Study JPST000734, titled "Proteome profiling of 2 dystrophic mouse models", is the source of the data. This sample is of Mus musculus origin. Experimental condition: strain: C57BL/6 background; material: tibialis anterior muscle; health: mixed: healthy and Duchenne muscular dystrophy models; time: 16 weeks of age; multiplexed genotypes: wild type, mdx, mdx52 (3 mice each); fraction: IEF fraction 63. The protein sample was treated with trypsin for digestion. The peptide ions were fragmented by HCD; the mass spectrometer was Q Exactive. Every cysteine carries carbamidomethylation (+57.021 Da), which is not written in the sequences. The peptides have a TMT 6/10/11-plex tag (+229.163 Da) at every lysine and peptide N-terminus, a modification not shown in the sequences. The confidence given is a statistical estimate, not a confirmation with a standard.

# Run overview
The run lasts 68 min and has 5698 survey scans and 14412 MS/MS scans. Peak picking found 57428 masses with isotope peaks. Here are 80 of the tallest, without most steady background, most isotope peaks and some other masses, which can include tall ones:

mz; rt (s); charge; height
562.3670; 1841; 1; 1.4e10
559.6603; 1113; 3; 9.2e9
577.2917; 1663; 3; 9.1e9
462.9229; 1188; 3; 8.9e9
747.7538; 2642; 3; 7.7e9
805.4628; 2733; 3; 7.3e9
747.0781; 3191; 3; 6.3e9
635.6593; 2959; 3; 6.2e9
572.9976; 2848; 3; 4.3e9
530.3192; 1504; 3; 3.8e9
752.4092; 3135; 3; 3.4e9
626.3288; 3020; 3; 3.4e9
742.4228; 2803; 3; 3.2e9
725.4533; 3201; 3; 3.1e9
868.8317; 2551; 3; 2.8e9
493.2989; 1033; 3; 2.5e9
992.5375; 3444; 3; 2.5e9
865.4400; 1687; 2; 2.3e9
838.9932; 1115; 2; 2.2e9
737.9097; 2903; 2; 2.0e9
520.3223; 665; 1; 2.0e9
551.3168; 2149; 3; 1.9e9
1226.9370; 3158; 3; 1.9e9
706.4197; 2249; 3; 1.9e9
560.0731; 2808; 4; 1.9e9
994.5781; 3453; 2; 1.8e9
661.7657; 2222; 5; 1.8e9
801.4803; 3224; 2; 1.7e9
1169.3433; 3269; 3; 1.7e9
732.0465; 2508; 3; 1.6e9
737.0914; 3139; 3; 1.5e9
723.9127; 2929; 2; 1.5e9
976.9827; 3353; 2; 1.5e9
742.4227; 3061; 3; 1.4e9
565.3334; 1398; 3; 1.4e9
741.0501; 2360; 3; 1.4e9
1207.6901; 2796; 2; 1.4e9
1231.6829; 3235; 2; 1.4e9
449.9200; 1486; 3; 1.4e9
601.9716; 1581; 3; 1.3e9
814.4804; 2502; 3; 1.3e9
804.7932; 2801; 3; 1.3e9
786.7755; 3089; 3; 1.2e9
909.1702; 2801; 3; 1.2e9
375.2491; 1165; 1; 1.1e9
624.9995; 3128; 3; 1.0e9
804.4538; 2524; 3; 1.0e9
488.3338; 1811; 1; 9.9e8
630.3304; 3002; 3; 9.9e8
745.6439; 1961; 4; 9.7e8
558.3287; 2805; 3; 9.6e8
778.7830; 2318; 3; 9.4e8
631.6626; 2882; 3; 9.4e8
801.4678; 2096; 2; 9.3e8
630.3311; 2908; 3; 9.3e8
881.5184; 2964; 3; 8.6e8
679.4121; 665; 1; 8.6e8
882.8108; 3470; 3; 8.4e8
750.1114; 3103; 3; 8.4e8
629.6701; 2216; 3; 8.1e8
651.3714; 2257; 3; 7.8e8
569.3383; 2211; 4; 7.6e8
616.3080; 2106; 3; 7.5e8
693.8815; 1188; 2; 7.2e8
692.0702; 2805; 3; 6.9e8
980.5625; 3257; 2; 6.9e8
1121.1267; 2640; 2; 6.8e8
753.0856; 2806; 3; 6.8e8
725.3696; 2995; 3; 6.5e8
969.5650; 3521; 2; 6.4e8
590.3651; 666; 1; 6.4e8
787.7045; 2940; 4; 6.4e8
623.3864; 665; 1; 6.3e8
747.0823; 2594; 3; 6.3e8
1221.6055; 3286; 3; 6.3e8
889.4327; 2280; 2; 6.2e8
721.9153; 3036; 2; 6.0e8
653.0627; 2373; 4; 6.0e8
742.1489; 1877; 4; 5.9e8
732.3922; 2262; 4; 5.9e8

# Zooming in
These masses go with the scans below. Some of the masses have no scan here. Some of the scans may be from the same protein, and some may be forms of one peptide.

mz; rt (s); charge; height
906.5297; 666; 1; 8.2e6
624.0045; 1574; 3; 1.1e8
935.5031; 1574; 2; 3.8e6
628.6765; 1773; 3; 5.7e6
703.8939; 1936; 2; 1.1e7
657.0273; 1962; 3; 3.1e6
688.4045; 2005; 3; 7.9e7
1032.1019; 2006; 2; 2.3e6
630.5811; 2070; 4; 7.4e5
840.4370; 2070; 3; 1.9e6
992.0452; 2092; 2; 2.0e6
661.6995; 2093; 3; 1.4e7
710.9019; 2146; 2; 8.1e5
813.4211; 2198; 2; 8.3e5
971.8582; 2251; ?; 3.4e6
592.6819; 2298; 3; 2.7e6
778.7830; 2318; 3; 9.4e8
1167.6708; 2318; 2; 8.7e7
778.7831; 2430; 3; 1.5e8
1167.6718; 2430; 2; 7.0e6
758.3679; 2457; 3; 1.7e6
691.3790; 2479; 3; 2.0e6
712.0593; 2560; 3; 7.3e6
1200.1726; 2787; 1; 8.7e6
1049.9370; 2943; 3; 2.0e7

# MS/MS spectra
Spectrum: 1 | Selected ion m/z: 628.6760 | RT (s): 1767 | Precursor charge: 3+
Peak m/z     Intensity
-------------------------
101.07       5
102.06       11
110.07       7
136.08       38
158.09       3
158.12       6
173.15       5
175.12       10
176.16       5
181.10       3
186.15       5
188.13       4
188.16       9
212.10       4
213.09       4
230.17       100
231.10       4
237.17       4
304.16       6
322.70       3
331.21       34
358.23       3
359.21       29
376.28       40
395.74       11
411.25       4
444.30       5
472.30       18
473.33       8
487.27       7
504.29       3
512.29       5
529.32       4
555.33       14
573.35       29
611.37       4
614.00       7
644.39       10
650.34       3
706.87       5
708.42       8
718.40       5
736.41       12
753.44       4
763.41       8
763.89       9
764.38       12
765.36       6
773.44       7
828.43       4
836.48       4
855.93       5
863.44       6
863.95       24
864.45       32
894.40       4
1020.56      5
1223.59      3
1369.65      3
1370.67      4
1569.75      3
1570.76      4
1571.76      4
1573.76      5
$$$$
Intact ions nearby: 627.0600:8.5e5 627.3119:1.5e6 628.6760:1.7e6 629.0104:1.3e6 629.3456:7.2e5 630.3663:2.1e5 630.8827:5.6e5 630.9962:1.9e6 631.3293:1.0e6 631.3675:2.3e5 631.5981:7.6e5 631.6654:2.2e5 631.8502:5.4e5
Matched peaks: none made
Best match: no confident match

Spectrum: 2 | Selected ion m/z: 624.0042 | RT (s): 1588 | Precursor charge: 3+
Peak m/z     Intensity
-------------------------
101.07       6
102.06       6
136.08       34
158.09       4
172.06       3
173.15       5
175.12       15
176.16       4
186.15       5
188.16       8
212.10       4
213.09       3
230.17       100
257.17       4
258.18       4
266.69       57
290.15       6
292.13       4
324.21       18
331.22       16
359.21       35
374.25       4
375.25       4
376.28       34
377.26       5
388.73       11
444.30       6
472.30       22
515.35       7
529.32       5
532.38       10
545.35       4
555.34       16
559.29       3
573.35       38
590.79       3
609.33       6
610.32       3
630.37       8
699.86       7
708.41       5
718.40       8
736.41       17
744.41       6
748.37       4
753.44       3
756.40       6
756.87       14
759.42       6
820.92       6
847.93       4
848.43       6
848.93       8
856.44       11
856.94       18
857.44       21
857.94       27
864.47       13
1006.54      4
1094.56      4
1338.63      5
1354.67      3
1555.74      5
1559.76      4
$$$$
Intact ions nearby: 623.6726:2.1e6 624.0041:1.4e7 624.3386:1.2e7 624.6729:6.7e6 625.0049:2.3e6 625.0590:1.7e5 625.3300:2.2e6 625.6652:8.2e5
Matched peaks:
101.07: immonium Q
102.06: immonium E
136.08: immonium Y
230.17: cleaved tag
258.18: y2-NH3^2
266.69: y2^2
292.13: int YQ
324.21: y3^2
331.22: a1
359.21: b1
376.28: y1
388.73: y4^2
444.30: a2
472.30: b2
515.35: y2-NH3
532.38: y2
545.35: a3
555.34: b3-H2O
559.29: y7-NH3^2
573.35: b3
630.37: y3-NH3
699.86: y9^2
708.41: a4
718.40: b4-H2O
736.41: b4
756.40: y10^2
759.42: y4-NH3
864.47: b5
1006.54: y6
1094.56: b7
1338.63: b9
Best match: ELTYQTEEDRK, 99%

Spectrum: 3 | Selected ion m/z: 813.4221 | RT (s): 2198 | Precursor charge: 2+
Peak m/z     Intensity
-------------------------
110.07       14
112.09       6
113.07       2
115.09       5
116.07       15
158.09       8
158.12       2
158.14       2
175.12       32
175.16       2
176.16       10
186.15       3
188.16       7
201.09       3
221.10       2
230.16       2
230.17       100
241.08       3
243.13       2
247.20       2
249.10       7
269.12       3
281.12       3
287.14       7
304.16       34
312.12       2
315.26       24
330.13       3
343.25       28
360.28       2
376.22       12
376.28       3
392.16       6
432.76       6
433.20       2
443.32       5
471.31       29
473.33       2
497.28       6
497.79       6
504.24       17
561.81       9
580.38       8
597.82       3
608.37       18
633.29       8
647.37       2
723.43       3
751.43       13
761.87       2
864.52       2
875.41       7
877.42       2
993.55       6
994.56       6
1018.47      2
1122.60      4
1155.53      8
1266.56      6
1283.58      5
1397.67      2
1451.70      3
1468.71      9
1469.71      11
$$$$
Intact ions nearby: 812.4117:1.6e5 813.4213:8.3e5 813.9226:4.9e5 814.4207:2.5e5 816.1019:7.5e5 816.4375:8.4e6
Matched peaks:
110.07: immonium H
112.09: immonium R-NH3
158.09: y1-NH3
175.12: y1
201.09: int EA
230.17: cleaved tag
243.13: int LE
281.12: int HE[Methyl]
287.14: y2-NH3
304.16: y2
312.12: int EEA-H2O
315.26: a1
330.13: int EEA
343.25: b1
432.76: b5^2
433.20: y3
443.32: a2
471.31: b2
497.28: b6^2
497.79: b6^2+i
504.24: y4
561.81: b7^2
580.38: a3
608.37: b3
633.29: y5
723.43: a4
751.43: b4
864.52: b5
875.41: y7
993.55: b6
994.56: b6+i
1018.47: y8
1122.60: b7
1155.53: y9
1266.56: y10-NH3
1283.58: y10
Best match: IQHE[Methyl]LEEAEER, 45%; or LQHE[Methyl]LEEAEER, 45%

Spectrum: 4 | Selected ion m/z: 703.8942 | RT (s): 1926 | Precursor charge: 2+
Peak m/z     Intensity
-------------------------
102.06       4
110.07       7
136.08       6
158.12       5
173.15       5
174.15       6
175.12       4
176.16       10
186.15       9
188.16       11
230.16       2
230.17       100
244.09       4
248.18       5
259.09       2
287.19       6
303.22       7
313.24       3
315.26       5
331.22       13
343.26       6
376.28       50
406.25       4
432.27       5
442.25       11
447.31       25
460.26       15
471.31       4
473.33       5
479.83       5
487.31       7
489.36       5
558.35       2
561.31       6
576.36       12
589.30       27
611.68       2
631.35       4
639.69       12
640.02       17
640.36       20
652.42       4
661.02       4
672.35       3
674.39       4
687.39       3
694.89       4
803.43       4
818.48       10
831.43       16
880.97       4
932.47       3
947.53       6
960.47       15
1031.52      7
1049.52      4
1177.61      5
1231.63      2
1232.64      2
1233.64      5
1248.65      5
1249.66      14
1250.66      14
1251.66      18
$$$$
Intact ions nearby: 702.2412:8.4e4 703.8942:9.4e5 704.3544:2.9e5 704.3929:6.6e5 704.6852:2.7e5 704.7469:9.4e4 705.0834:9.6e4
Matched peaks:
102.06: immonium E
230.17: cleaved tag
303.22: a1
331.22: b1
376.28: y1
432.27: a2
442.25: b2-H2O
447.31: y2
460.26: b2
558.35: y3-H2O
561.31: a3
576.36: y3
589.30: b3
687.39: y4-H2O
694.89: precursor-H2O^2
803.43: a5
818.48: y5
831.43: b5
932.47: a6
947.53: y6
960.47: b6
1031.52: b7
Best match: TEELEEAK, 99%

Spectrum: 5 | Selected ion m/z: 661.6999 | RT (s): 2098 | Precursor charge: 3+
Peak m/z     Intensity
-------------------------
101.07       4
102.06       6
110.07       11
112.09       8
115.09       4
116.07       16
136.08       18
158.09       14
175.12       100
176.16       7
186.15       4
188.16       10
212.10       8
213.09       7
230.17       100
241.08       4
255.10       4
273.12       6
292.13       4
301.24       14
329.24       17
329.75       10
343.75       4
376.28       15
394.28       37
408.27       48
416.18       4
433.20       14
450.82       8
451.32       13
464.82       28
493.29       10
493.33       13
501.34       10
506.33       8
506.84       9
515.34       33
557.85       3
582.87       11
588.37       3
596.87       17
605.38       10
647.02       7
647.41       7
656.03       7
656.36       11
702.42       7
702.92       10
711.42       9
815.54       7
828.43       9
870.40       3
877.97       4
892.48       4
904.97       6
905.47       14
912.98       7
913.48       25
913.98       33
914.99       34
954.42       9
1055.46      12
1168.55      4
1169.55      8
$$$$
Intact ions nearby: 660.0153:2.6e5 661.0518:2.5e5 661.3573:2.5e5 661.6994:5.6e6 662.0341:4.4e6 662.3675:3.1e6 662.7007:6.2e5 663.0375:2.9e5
Matched peaks:
101.07: immonium Q
102.06: immonium E
112.09: immonium R-NH3
136.08: immonium Y
158.09: y1-NH3
175.12: y1
230.17: cleaved tag
273.12: y2-NH3
292.13: int YQ
301.24: a1
329.24: b1
343.75: b2^2
408.27: b3^2
416.18: y3-NH3
433.20: y3
464.82: b4^2
506.33: b5-H2O^2
506.84: b5-H2O^2+i
515.34: b5^2
596.87: b6^2
656.03: precursor-NH3^3
656.36: precursor-NH3^3+i
702.42: b8-H2O^2
702.92: b8-H2O^2+i
711.42: b8^2
815.54: b3
954.42: y7
1055.46: y8
1168.55: y9
Best match: VKELTYQTEE[Methyl]DR, 85%

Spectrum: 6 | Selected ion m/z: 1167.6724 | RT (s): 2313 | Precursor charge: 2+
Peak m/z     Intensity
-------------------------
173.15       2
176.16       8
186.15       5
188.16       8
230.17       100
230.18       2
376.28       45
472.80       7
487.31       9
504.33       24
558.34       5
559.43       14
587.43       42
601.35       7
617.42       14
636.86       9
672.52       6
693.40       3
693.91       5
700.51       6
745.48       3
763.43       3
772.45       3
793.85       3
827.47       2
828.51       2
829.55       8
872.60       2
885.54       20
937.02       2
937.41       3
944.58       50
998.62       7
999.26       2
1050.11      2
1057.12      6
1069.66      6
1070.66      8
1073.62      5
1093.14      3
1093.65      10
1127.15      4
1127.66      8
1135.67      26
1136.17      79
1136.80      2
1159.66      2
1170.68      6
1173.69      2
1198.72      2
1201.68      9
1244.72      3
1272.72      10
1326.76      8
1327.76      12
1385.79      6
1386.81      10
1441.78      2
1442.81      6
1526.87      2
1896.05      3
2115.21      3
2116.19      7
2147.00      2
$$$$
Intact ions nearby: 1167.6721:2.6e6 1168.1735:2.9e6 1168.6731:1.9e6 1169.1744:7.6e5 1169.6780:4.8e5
Matched peaks:
230.17: cleaved tag
376.28: y1
487.31: y2-NH3
504.33: y2
559.43: a1
587.43: b1
617.42: y3
636.86: b7^2
672.52: a2
693.40: b8^2
700.51: b2
745.48: y4
828.51: y5-CH4SO
829.55: b3
885.54: y6-CH4SO
944.58: b4
998.62: y7-CH4SO
1069.66: y8-CH4SO
1070.66: y8-CH4SO+i
1073.62: b5
1135.67: precursor-CH4SO^2
1173.69: a6
1201.68: b6
1244.72: a7
1272.72: b7
1326.76: y10-CH4SO
1327.76: y10-CH4SO+i
1385.79: b8
1441.78: y11-CH4SO
Best match: KIEDEQALGM[Oxidation]QLQK, 99%

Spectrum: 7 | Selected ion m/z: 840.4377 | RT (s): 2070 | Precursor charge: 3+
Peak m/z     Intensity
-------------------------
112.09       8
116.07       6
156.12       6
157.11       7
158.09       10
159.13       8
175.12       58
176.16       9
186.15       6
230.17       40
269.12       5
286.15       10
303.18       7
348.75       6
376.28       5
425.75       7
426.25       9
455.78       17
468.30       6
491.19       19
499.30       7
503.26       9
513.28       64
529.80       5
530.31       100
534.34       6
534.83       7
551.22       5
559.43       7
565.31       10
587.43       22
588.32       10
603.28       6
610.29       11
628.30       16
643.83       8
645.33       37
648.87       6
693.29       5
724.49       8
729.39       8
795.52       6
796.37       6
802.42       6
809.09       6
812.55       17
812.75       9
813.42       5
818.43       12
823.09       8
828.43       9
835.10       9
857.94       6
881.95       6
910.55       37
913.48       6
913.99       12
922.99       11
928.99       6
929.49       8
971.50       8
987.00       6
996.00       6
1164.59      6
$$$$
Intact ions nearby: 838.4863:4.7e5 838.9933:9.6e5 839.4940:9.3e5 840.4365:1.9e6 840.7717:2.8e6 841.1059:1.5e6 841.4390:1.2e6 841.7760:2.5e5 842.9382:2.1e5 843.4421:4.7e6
Matched peaks:
112.09: immonium R-NH3
157.11: y1-H2O
158.09: y1-NH3
175.12: y1
230.17: cleaved tag
286.15: y2-NH3
303.18: y2
455.78: b4^2
499.30: b5^2
513.28: y4-NH3
530.31: y4
559.43: a1
587.43: b1
603.28: y10-H2O^2
628.30: y5-NH3
645.33: y5
648.87: b8^2
724.49: b2
795.52: b3
796.37: y14-H2O^2
910.55: b4
928.99: b13-H2O^2
929.49: b13-H2O^2+i
1164.59: b17-NH3^2
Best match: KHADSVAELGEQIDNLQR + a calcium ion in place of two protons (+37.947 Da) (site open), 90%

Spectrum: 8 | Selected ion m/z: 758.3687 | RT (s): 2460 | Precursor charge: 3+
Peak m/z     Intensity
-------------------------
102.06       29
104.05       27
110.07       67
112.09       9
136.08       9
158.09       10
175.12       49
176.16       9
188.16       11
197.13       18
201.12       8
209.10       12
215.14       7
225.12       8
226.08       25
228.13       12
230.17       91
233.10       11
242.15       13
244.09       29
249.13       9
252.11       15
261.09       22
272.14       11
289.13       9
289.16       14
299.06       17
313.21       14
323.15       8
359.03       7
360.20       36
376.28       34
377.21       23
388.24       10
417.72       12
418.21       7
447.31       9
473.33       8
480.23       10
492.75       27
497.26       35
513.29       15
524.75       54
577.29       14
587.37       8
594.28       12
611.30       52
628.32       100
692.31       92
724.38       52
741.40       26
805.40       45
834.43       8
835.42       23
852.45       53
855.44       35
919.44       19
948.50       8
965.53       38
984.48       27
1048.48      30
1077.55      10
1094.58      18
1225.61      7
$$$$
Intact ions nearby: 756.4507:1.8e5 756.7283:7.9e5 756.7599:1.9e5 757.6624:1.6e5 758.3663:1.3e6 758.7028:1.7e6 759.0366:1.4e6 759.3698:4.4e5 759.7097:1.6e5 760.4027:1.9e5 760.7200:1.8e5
Matched peaks:
102.06: immonium E
104.05: immonium M
110.07: immonium H
112.09: immonium R-NH3
158.09: y1-NH3
175.12: y1
209.10: int HA
226.08: int NE-H2O
228.13: int LN
230.17: cleaved tag
233.10: int EM-CO
242.15: int IQ
244.09: int NE
249.13: y4^2
252.11: int NH
261.09: int EM
272.14: y2-NH3
289.16: y2
323.15: int NHA
360.20: y3
377.21: b1
418.21: y7-NH3^2
480.23: y4-NH3
497.26: y4
513.29: b3-CH4SO
577.29: b3
594.28: y5-NH3
611.30: y5
628.32: b4-CH4SO
692.31: b4
724.38: y6
741.40: b5-CH4SO
805.40: b5
835.42: y7-NH3
852.45: y7
855.44: b6-CH4SO
919.44: b6
948.50: y8-NH3
965.53: y8
984.48: b7-CH4SO
1048.48: b7
1077.55: y9-NH3
1094.58: y9
1225.61: y10
Best match: M[Oxidation]E[Methyl]GDLNEMEIQLNHANR, 85%

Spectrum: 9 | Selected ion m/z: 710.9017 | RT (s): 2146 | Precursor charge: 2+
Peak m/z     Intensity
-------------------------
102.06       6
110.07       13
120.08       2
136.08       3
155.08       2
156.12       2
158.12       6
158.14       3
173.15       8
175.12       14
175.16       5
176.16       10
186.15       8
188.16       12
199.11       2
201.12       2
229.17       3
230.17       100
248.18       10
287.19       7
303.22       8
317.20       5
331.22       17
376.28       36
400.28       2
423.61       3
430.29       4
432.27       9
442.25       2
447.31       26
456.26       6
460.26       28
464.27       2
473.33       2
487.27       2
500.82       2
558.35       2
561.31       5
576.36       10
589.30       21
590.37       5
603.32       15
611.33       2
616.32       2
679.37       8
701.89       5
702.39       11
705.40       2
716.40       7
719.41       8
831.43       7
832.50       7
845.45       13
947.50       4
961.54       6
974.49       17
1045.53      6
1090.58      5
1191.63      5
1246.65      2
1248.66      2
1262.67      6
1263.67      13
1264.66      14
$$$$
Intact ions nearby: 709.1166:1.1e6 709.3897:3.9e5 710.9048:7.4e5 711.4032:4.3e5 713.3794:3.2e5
Against scan 4, the neutral mass is about 14.02 Da heavier. Shared peaks include that scan's b1, b2, b3, y1, y2 and y3. Moved by the same mass: scan 4's b5 to 845.45, b6 to 974.49, b7 to 1045.53, y5 to 832.50, y6 to 961.54.
Matched peaks:
102.06: immonium E
230.17: cleaved tag
303.22: a1
331.22: b1
376.28: y1
430.29: y2-NH3
432.27: a2
442.25: b2-H2O
447.31: y2
460.26: b2
558.35: y3-H2O
561.31: a3
576.36: y3
589.30: b3
701.89: precursor-H2O^2
702.39: b4
719.41: y4
832.50: y5
845.45: b5
961.54: y6
974.49: b6
1045.53: b7
1090.58: y7
Best match: TEELE[Methyl]EAK, 85%

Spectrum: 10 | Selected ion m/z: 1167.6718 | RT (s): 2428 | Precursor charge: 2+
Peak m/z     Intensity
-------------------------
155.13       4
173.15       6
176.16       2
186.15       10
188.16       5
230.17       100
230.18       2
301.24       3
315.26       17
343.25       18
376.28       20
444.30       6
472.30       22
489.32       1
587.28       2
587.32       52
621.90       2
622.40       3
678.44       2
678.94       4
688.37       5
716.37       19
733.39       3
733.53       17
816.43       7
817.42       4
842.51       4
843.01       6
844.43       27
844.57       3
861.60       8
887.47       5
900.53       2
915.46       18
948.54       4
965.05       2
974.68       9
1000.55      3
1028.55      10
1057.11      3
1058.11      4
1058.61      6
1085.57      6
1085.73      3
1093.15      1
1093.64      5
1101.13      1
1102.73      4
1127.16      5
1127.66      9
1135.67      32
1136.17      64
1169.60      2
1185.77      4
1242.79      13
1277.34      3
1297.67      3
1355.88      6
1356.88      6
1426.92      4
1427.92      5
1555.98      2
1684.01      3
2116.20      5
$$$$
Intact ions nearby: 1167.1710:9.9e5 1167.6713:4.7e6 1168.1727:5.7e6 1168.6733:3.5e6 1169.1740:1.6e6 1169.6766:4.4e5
Matched peaks:
230.17: cleaved tag
315.26: a1
343.25: b1
376.28: y1
444.30: a2
472.30: b2
587.32: b3
688.37: a4
716.37: b4
733.53: y2
816.43: a5
844.43: b5
844.57: y3-NH3
861.60: y3
887.47: a6
915.46: b6
974.68: y4
1000.55: a7
1028.55: b7
1085.57: b8
1102.73: y5
1135.67: precursor-CH4SO^2
1136.17: precursor-CH4SO^2+i
1185.77: y6-CH4SO
1242.79: y7-CH4SO
1355.88: y8-CH4SO
1356.88: y8-CH4SO+i
1426.92: y9-CH4SO
1427.92: y9-CH4SO+i
1684.01: y11-CH4SO
Best match: IEDEQALGM[Oxidation]QLQKK, 99%

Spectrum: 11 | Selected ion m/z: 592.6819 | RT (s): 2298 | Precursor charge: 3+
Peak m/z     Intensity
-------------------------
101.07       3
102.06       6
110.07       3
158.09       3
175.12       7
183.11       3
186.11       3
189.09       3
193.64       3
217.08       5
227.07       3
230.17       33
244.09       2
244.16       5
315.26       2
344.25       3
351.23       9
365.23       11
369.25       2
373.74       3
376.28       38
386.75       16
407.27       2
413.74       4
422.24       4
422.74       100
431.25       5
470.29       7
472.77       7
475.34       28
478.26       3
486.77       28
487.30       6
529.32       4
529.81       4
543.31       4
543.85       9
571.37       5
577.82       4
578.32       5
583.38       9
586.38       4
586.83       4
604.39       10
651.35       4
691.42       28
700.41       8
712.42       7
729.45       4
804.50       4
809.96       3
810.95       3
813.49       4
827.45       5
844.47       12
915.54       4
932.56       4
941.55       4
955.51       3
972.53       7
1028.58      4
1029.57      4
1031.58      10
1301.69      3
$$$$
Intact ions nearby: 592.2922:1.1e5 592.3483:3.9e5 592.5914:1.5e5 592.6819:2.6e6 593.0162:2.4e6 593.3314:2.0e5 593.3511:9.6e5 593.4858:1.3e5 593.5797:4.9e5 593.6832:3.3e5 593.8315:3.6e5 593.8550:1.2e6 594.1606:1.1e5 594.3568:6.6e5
Matched peaks:
101.07: immonium Q
102.06: immonium E
189.09: int SE-CO
193.64: b1^2
217.08: int SE
230.17: cleaved tag
244.09: int DQ
244.16: b2^2
365.23: b4^2
376.28: y1
413.74: b5-H2O^2
422.74: b5^2
470.29: b2-NH3
475.34: y2
478.26: b6-NH3^2
486.77: b6^2
543.31: b7^2
577.82: b8-H2O^2
578.32: b8-H2O^2+i
583.38: b3-NH3
586.38: y3-H2O
586.83: b8^2
604.39: y3
651.35: b9^2
691.42: y4
712.42: b4-NH3
729.45: b4
804.50: y5
827.45: b5-NH3
844.47: b5
915.54: y6-NH3
932.56: y6
955.51: b6-NH3
972.53: b6
1029.57: y7-H2O
1301.69: b9
Best match: RTLEDQLSEVK, 99%

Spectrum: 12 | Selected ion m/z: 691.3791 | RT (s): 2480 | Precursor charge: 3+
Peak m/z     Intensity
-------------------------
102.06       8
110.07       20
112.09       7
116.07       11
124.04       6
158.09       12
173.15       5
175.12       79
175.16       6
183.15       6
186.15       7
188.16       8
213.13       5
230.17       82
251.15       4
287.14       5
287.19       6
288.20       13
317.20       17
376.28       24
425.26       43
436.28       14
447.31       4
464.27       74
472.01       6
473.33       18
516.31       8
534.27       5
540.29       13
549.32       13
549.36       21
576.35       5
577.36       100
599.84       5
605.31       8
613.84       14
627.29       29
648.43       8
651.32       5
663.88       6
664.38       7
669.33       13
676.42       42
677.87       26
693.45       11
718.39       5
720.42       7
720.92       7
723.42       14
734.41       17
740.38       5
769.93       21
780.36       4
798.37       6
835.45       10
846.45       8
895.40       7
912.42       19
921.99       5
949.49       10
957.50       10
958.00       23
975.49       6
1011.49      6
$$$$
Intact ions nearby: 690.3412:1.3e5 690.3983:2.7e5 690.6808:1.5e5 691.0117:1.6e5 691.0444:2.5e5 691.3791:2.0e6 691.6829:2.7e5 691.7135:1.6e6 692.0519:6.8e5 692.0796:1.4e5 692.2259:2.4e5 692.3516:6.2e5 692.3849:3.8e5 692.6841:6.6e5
Matched peaks:
102.06: immonium E
112.09: immonium R-NH3
158.09: y1-NH3
175.12: y1
230.17: cleaved tag
287.14: y2-NH3
287.19: b1
534.27: y4
549.32: b6^2
605.31: y5
613.84: b7^2
627.29: b4
677.87: b8^2
718.39: y6
723.42: y10^2
734.41: b9^2
740.38: b5
769.93: b10^2
835.45: b11^2
846.45: y7
975.49: y8
Best match: GQD[Dehydrated]DLKEQLAMVER, 45%; or GQDD[Dehydrated]LKEQLAMVER, 45%

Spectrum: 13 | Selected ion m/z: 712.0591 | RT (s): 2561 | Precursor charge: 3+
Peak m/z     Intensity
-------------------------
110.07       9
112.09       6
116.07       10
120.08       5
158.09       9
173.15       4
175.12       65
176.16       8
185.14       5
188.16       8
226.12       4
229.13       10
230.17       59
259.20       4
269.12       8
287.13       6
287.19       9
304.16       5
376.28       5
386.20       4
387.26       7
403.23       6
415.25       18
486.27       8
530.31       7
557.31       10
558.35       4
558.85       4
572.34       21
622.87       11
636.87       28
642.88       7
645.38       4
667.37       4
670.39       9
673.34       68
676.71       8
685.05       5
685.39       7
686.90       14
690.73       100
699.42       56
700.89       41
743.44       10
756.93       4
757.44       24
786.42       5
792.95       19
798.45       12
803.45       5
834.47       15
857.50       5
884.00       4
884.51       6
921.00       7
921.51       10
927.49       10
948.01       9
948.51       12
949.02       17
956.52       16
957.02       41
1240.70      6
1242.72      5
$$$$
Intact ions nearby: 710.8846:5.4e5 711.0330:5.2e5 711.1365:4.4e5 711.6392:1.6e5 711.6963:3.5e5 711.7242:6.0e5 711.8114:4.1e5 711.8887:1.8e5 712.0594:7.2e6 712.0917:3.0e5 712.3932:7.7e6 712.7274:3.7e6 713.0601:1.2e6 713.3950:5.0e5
Matched peaks: none made
Best match: no peptide assigned

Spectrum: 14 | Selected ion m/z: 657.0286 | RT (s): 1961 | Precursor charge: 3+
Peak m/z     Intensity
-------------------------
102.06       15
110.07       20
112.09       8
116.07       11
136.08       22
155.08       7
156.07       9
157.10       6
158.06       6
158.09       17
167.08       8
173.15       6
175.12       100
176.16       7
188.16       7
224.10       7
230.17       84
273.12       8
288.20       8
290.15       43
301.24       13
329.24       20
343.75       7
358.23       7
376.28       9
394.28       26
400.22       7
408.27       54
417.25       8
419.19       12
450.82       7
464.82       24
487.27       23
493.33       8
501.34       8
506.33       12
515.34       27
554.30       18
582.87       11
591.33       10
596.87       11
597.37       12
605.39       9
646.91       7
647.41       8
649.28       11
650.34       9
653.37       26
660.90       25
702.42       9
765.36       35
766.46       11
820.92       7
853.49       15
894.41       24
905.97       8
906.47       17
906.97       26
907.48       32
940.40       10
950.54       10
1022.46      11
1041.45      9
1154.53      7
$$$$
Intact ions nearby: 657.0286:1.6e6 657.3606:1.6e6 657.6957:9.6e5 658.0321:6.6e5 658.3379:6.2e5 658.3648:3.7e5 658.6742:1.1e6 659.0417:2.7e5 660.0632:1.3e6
Relative to scan 5, this peptide measures about 14.01 Da lighter. Recurring here: that scan's b1, b2^2, b3^2, b4^2, b5^2, b6^2 and y1. Moved by the same mass: scan 5's y3 to 419.19, y7 to 940.40, y8 to 1041.45, y9 to 1154.53.
Matched peaks:
102.06: immonium E
112.09: immonium R-NH3
136.08: immonium Y
158.09: y1-NH3
175.12: y1
230.17: cleaved tag
273.12: y2-NH3
290.15: y2
301.24: a1
329.24: b1
343.75: b2^2
408.27: b3^2
419.19: y3
464.82: b4^2
506.33: b5-H2O^2
515.34: b5^2
596.87: b6^2
597.37: b6^2+i
649.28: y5
660.90: b7^2
702.42: b8-H2O^2
820.92: y11^2
940.40: y7
1041.45: y8
1154.53: y9
Best match: VKELTYQTEEDR, 99%

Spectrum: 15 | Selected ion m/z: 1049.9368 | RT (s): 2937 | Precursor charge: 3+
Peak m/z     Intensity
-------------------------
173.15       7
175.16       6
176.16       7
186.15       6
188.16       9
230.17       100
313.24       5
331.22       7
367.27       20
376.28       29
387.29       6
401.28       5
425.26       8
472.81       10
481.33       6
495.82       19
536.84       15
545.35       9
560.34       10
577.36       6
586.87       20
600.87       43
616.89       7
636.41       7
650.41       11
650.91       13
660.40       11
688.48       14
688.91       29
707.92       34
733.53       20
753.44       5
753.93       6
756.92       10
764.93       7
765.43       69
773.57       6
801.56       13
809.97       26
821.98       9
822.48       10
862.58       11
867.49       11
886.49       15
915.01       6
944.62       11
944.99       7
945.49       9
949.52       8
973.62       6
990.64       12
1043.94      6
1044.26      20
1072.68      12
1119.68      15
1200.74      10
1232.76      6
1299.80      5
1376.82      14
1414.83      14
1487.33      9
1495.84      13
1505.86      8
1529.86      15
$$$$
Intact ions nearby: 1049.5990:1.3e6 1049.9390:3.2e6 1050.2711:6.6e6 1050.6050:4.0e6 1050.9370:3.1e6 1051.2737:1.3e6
Matched peaks:
230.17: cleaved tag
331.22: b1
367.27: y2^2
376.28: y1
401.28: b3^2
472.81: b4^2
495.82: y4^2
536.84: b5^2
560.34: y5^2
600.87: b6^2
616.89: y6^2
650.41: b7^2
650.91: b7^2+i
660.40: y7^2
688.48: b2
688.91: y8^2
707.92: b8^2
733.53: y2
753.44: y9^2
756.92: b9-NH3^2
765.43: b9^2
773.57: a3
801.56: b3
809.97: y10^2
821.98: b10^2
822.48: b10^2+i
862.58: y3
867.49: y11^2
886.49: b11^2
915.01: b12^2
944.62: b4
949.52: b13-H2O^2
973.62: y4-NH3
990.64: y4
1043.94: precursor-H2O^3
1044.26: precursor-NH3^3
1072.68: b5
1119.68: y5
1200.74: b6
1232.76: y6
1299.80: b7
1376.82: y8
1414.83: b8
1505.86: y9
1529.86: b9
Best match: TKLE[Methyl]QQVDDLEGSLEQEKK, 90%

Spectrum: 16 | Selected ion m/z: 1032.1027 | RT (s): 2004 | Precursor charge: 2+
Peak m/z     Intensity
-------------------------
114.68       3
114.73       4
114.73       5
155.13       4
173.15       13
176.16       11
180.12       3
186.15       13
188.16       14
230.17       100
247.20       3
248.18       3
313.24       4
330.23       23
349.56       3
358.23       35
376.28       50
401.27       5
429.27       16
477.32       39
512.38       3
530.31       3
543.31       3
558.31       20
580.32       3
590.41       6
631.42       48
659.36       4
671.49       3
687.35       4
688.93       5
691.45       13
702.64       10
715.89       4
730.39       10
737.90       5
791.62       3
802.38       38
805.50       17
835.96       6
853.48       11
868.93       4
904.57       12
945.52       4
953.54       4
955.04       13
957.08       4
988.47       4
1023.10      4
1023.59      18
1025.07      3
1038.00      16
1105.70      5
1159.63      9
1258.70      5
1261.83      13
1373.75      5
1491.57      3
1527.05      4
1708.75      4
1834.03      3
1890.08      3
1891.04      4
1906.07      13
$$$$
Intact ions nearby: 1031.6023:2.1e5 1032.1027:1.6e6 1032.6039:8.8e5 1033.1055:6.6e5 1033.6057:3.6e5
Matched peaks:
230.17: cleaved tag
330.23: a1
358.23: b1
376.28: y1
401.27: a2
429.27: b2
477.32: y2
530.31: a3
558.31: b3
580.32: b6^2
590.41: y3
631.42: y7^2
659.36: a4
687.35: b4
688.93: y8^2
691.45: y4
802.38: b5
805.50: y5
835.96: b11-NH3^2
853.48: y11^2
904.57: y6
1023.10: precursor-H2O^2
1023.59: precursor-NH3^2
1159.63: b6
1258.70: b7
1261.83: y7
Best match: QAEEDKVNTLTK, 99%

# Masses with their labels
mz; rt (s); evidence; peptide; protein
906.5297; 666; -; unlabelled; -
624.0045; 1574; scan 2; ELTYQTEEDRK; Myh4 (or a close relative)
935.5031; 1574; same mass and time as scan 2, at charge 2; ELTYQTEEDRK; Myh4 (or a close relative)
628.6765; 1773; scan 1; unlabelled; -
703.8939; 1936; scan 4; TEELEEAK; Myh4 (or a close relative)
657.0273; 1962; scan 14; VKELTYQTEEDR; Myh4 (or a close relative)
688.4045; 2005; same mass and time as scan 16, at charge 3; QAEEDKVNTLTK; Myh4 (or a close relative)
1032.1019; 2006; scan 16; QAEEDKVNTLTK; Myh4 (or a close relative)
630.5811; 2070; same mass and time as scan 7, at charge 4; KHADSVAELGEQIDNLQR with a calcium ion in place of two protons (+37.947 Da); the site is not settled; Myh4 (or a close relative)
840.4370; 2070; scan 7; KHADSVAELGEQIDNLQR with a calcium ion in place of two protons (+37.947 Da) (unlocalised); Myh4 (or a close relative)
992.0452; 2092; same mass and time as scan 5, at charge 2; VKELTYQTEE[Methyl]DR; Myh4 (or a close relative)
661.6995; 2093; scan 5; VKELTYQTEE[Methyl]DR; Myh4 (or a close relative)
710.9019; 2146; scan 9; TEELE[Methyl]EAK; Myh4 (or a close relative)
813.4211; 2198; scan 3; IQHE[Methyl]LEEAEER (I or L uncertain); Myh4 (or a close relative)
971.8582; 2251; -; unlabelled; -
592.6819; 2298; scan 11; RTLEDQLSEVK; Myh4
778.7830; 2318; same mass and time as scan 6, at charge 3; KIEDEQALGM[Oxidation]QLQK; Myh4 (or a close relative)
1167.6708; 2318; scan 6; KIEDEQALGM[Oxidation]QLQK; Myh4 (or a close relative)
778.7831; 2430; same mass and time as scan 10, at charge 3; IEDEQALGM[Oxidation]QLQKK; Myh4 (or a close relative)
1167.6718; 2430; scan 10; IEDEQALGM[Oxidation]QLQKK; Myh4 (or a close relative)
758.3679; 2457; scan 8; M[Oxidation]E[Methyl]GDLNEMEIQLNHANR; Myh4 (or a close relative)
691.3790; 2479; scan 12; GQD[Dehydrated]DLKEQLAMVER (site uncertain); Myh4
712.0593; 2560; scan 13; unlabelled; -
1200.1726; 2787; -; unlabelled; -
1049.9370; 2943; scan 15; TKLE[Methyl]QQVDDLEGSLEQEKK; Myh4 (or a close relative)

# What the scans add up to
- Scans 2, 3, 4, 5, 6, 7, 8, 9, 10, 11, 12, 14, 15 and 16: 12 peptides of Myosin-4 (Myh4, Q5SX39). These scans cover residues 1015-1026, 1029-1047, 1097-1111, 1199-1216, 1254-1264, 1387-1394, 1622-1638, 1667-1680, 1851-1863 and 1903-1913 of its 1939 residues. 10 of the peptides could also come from a close relative.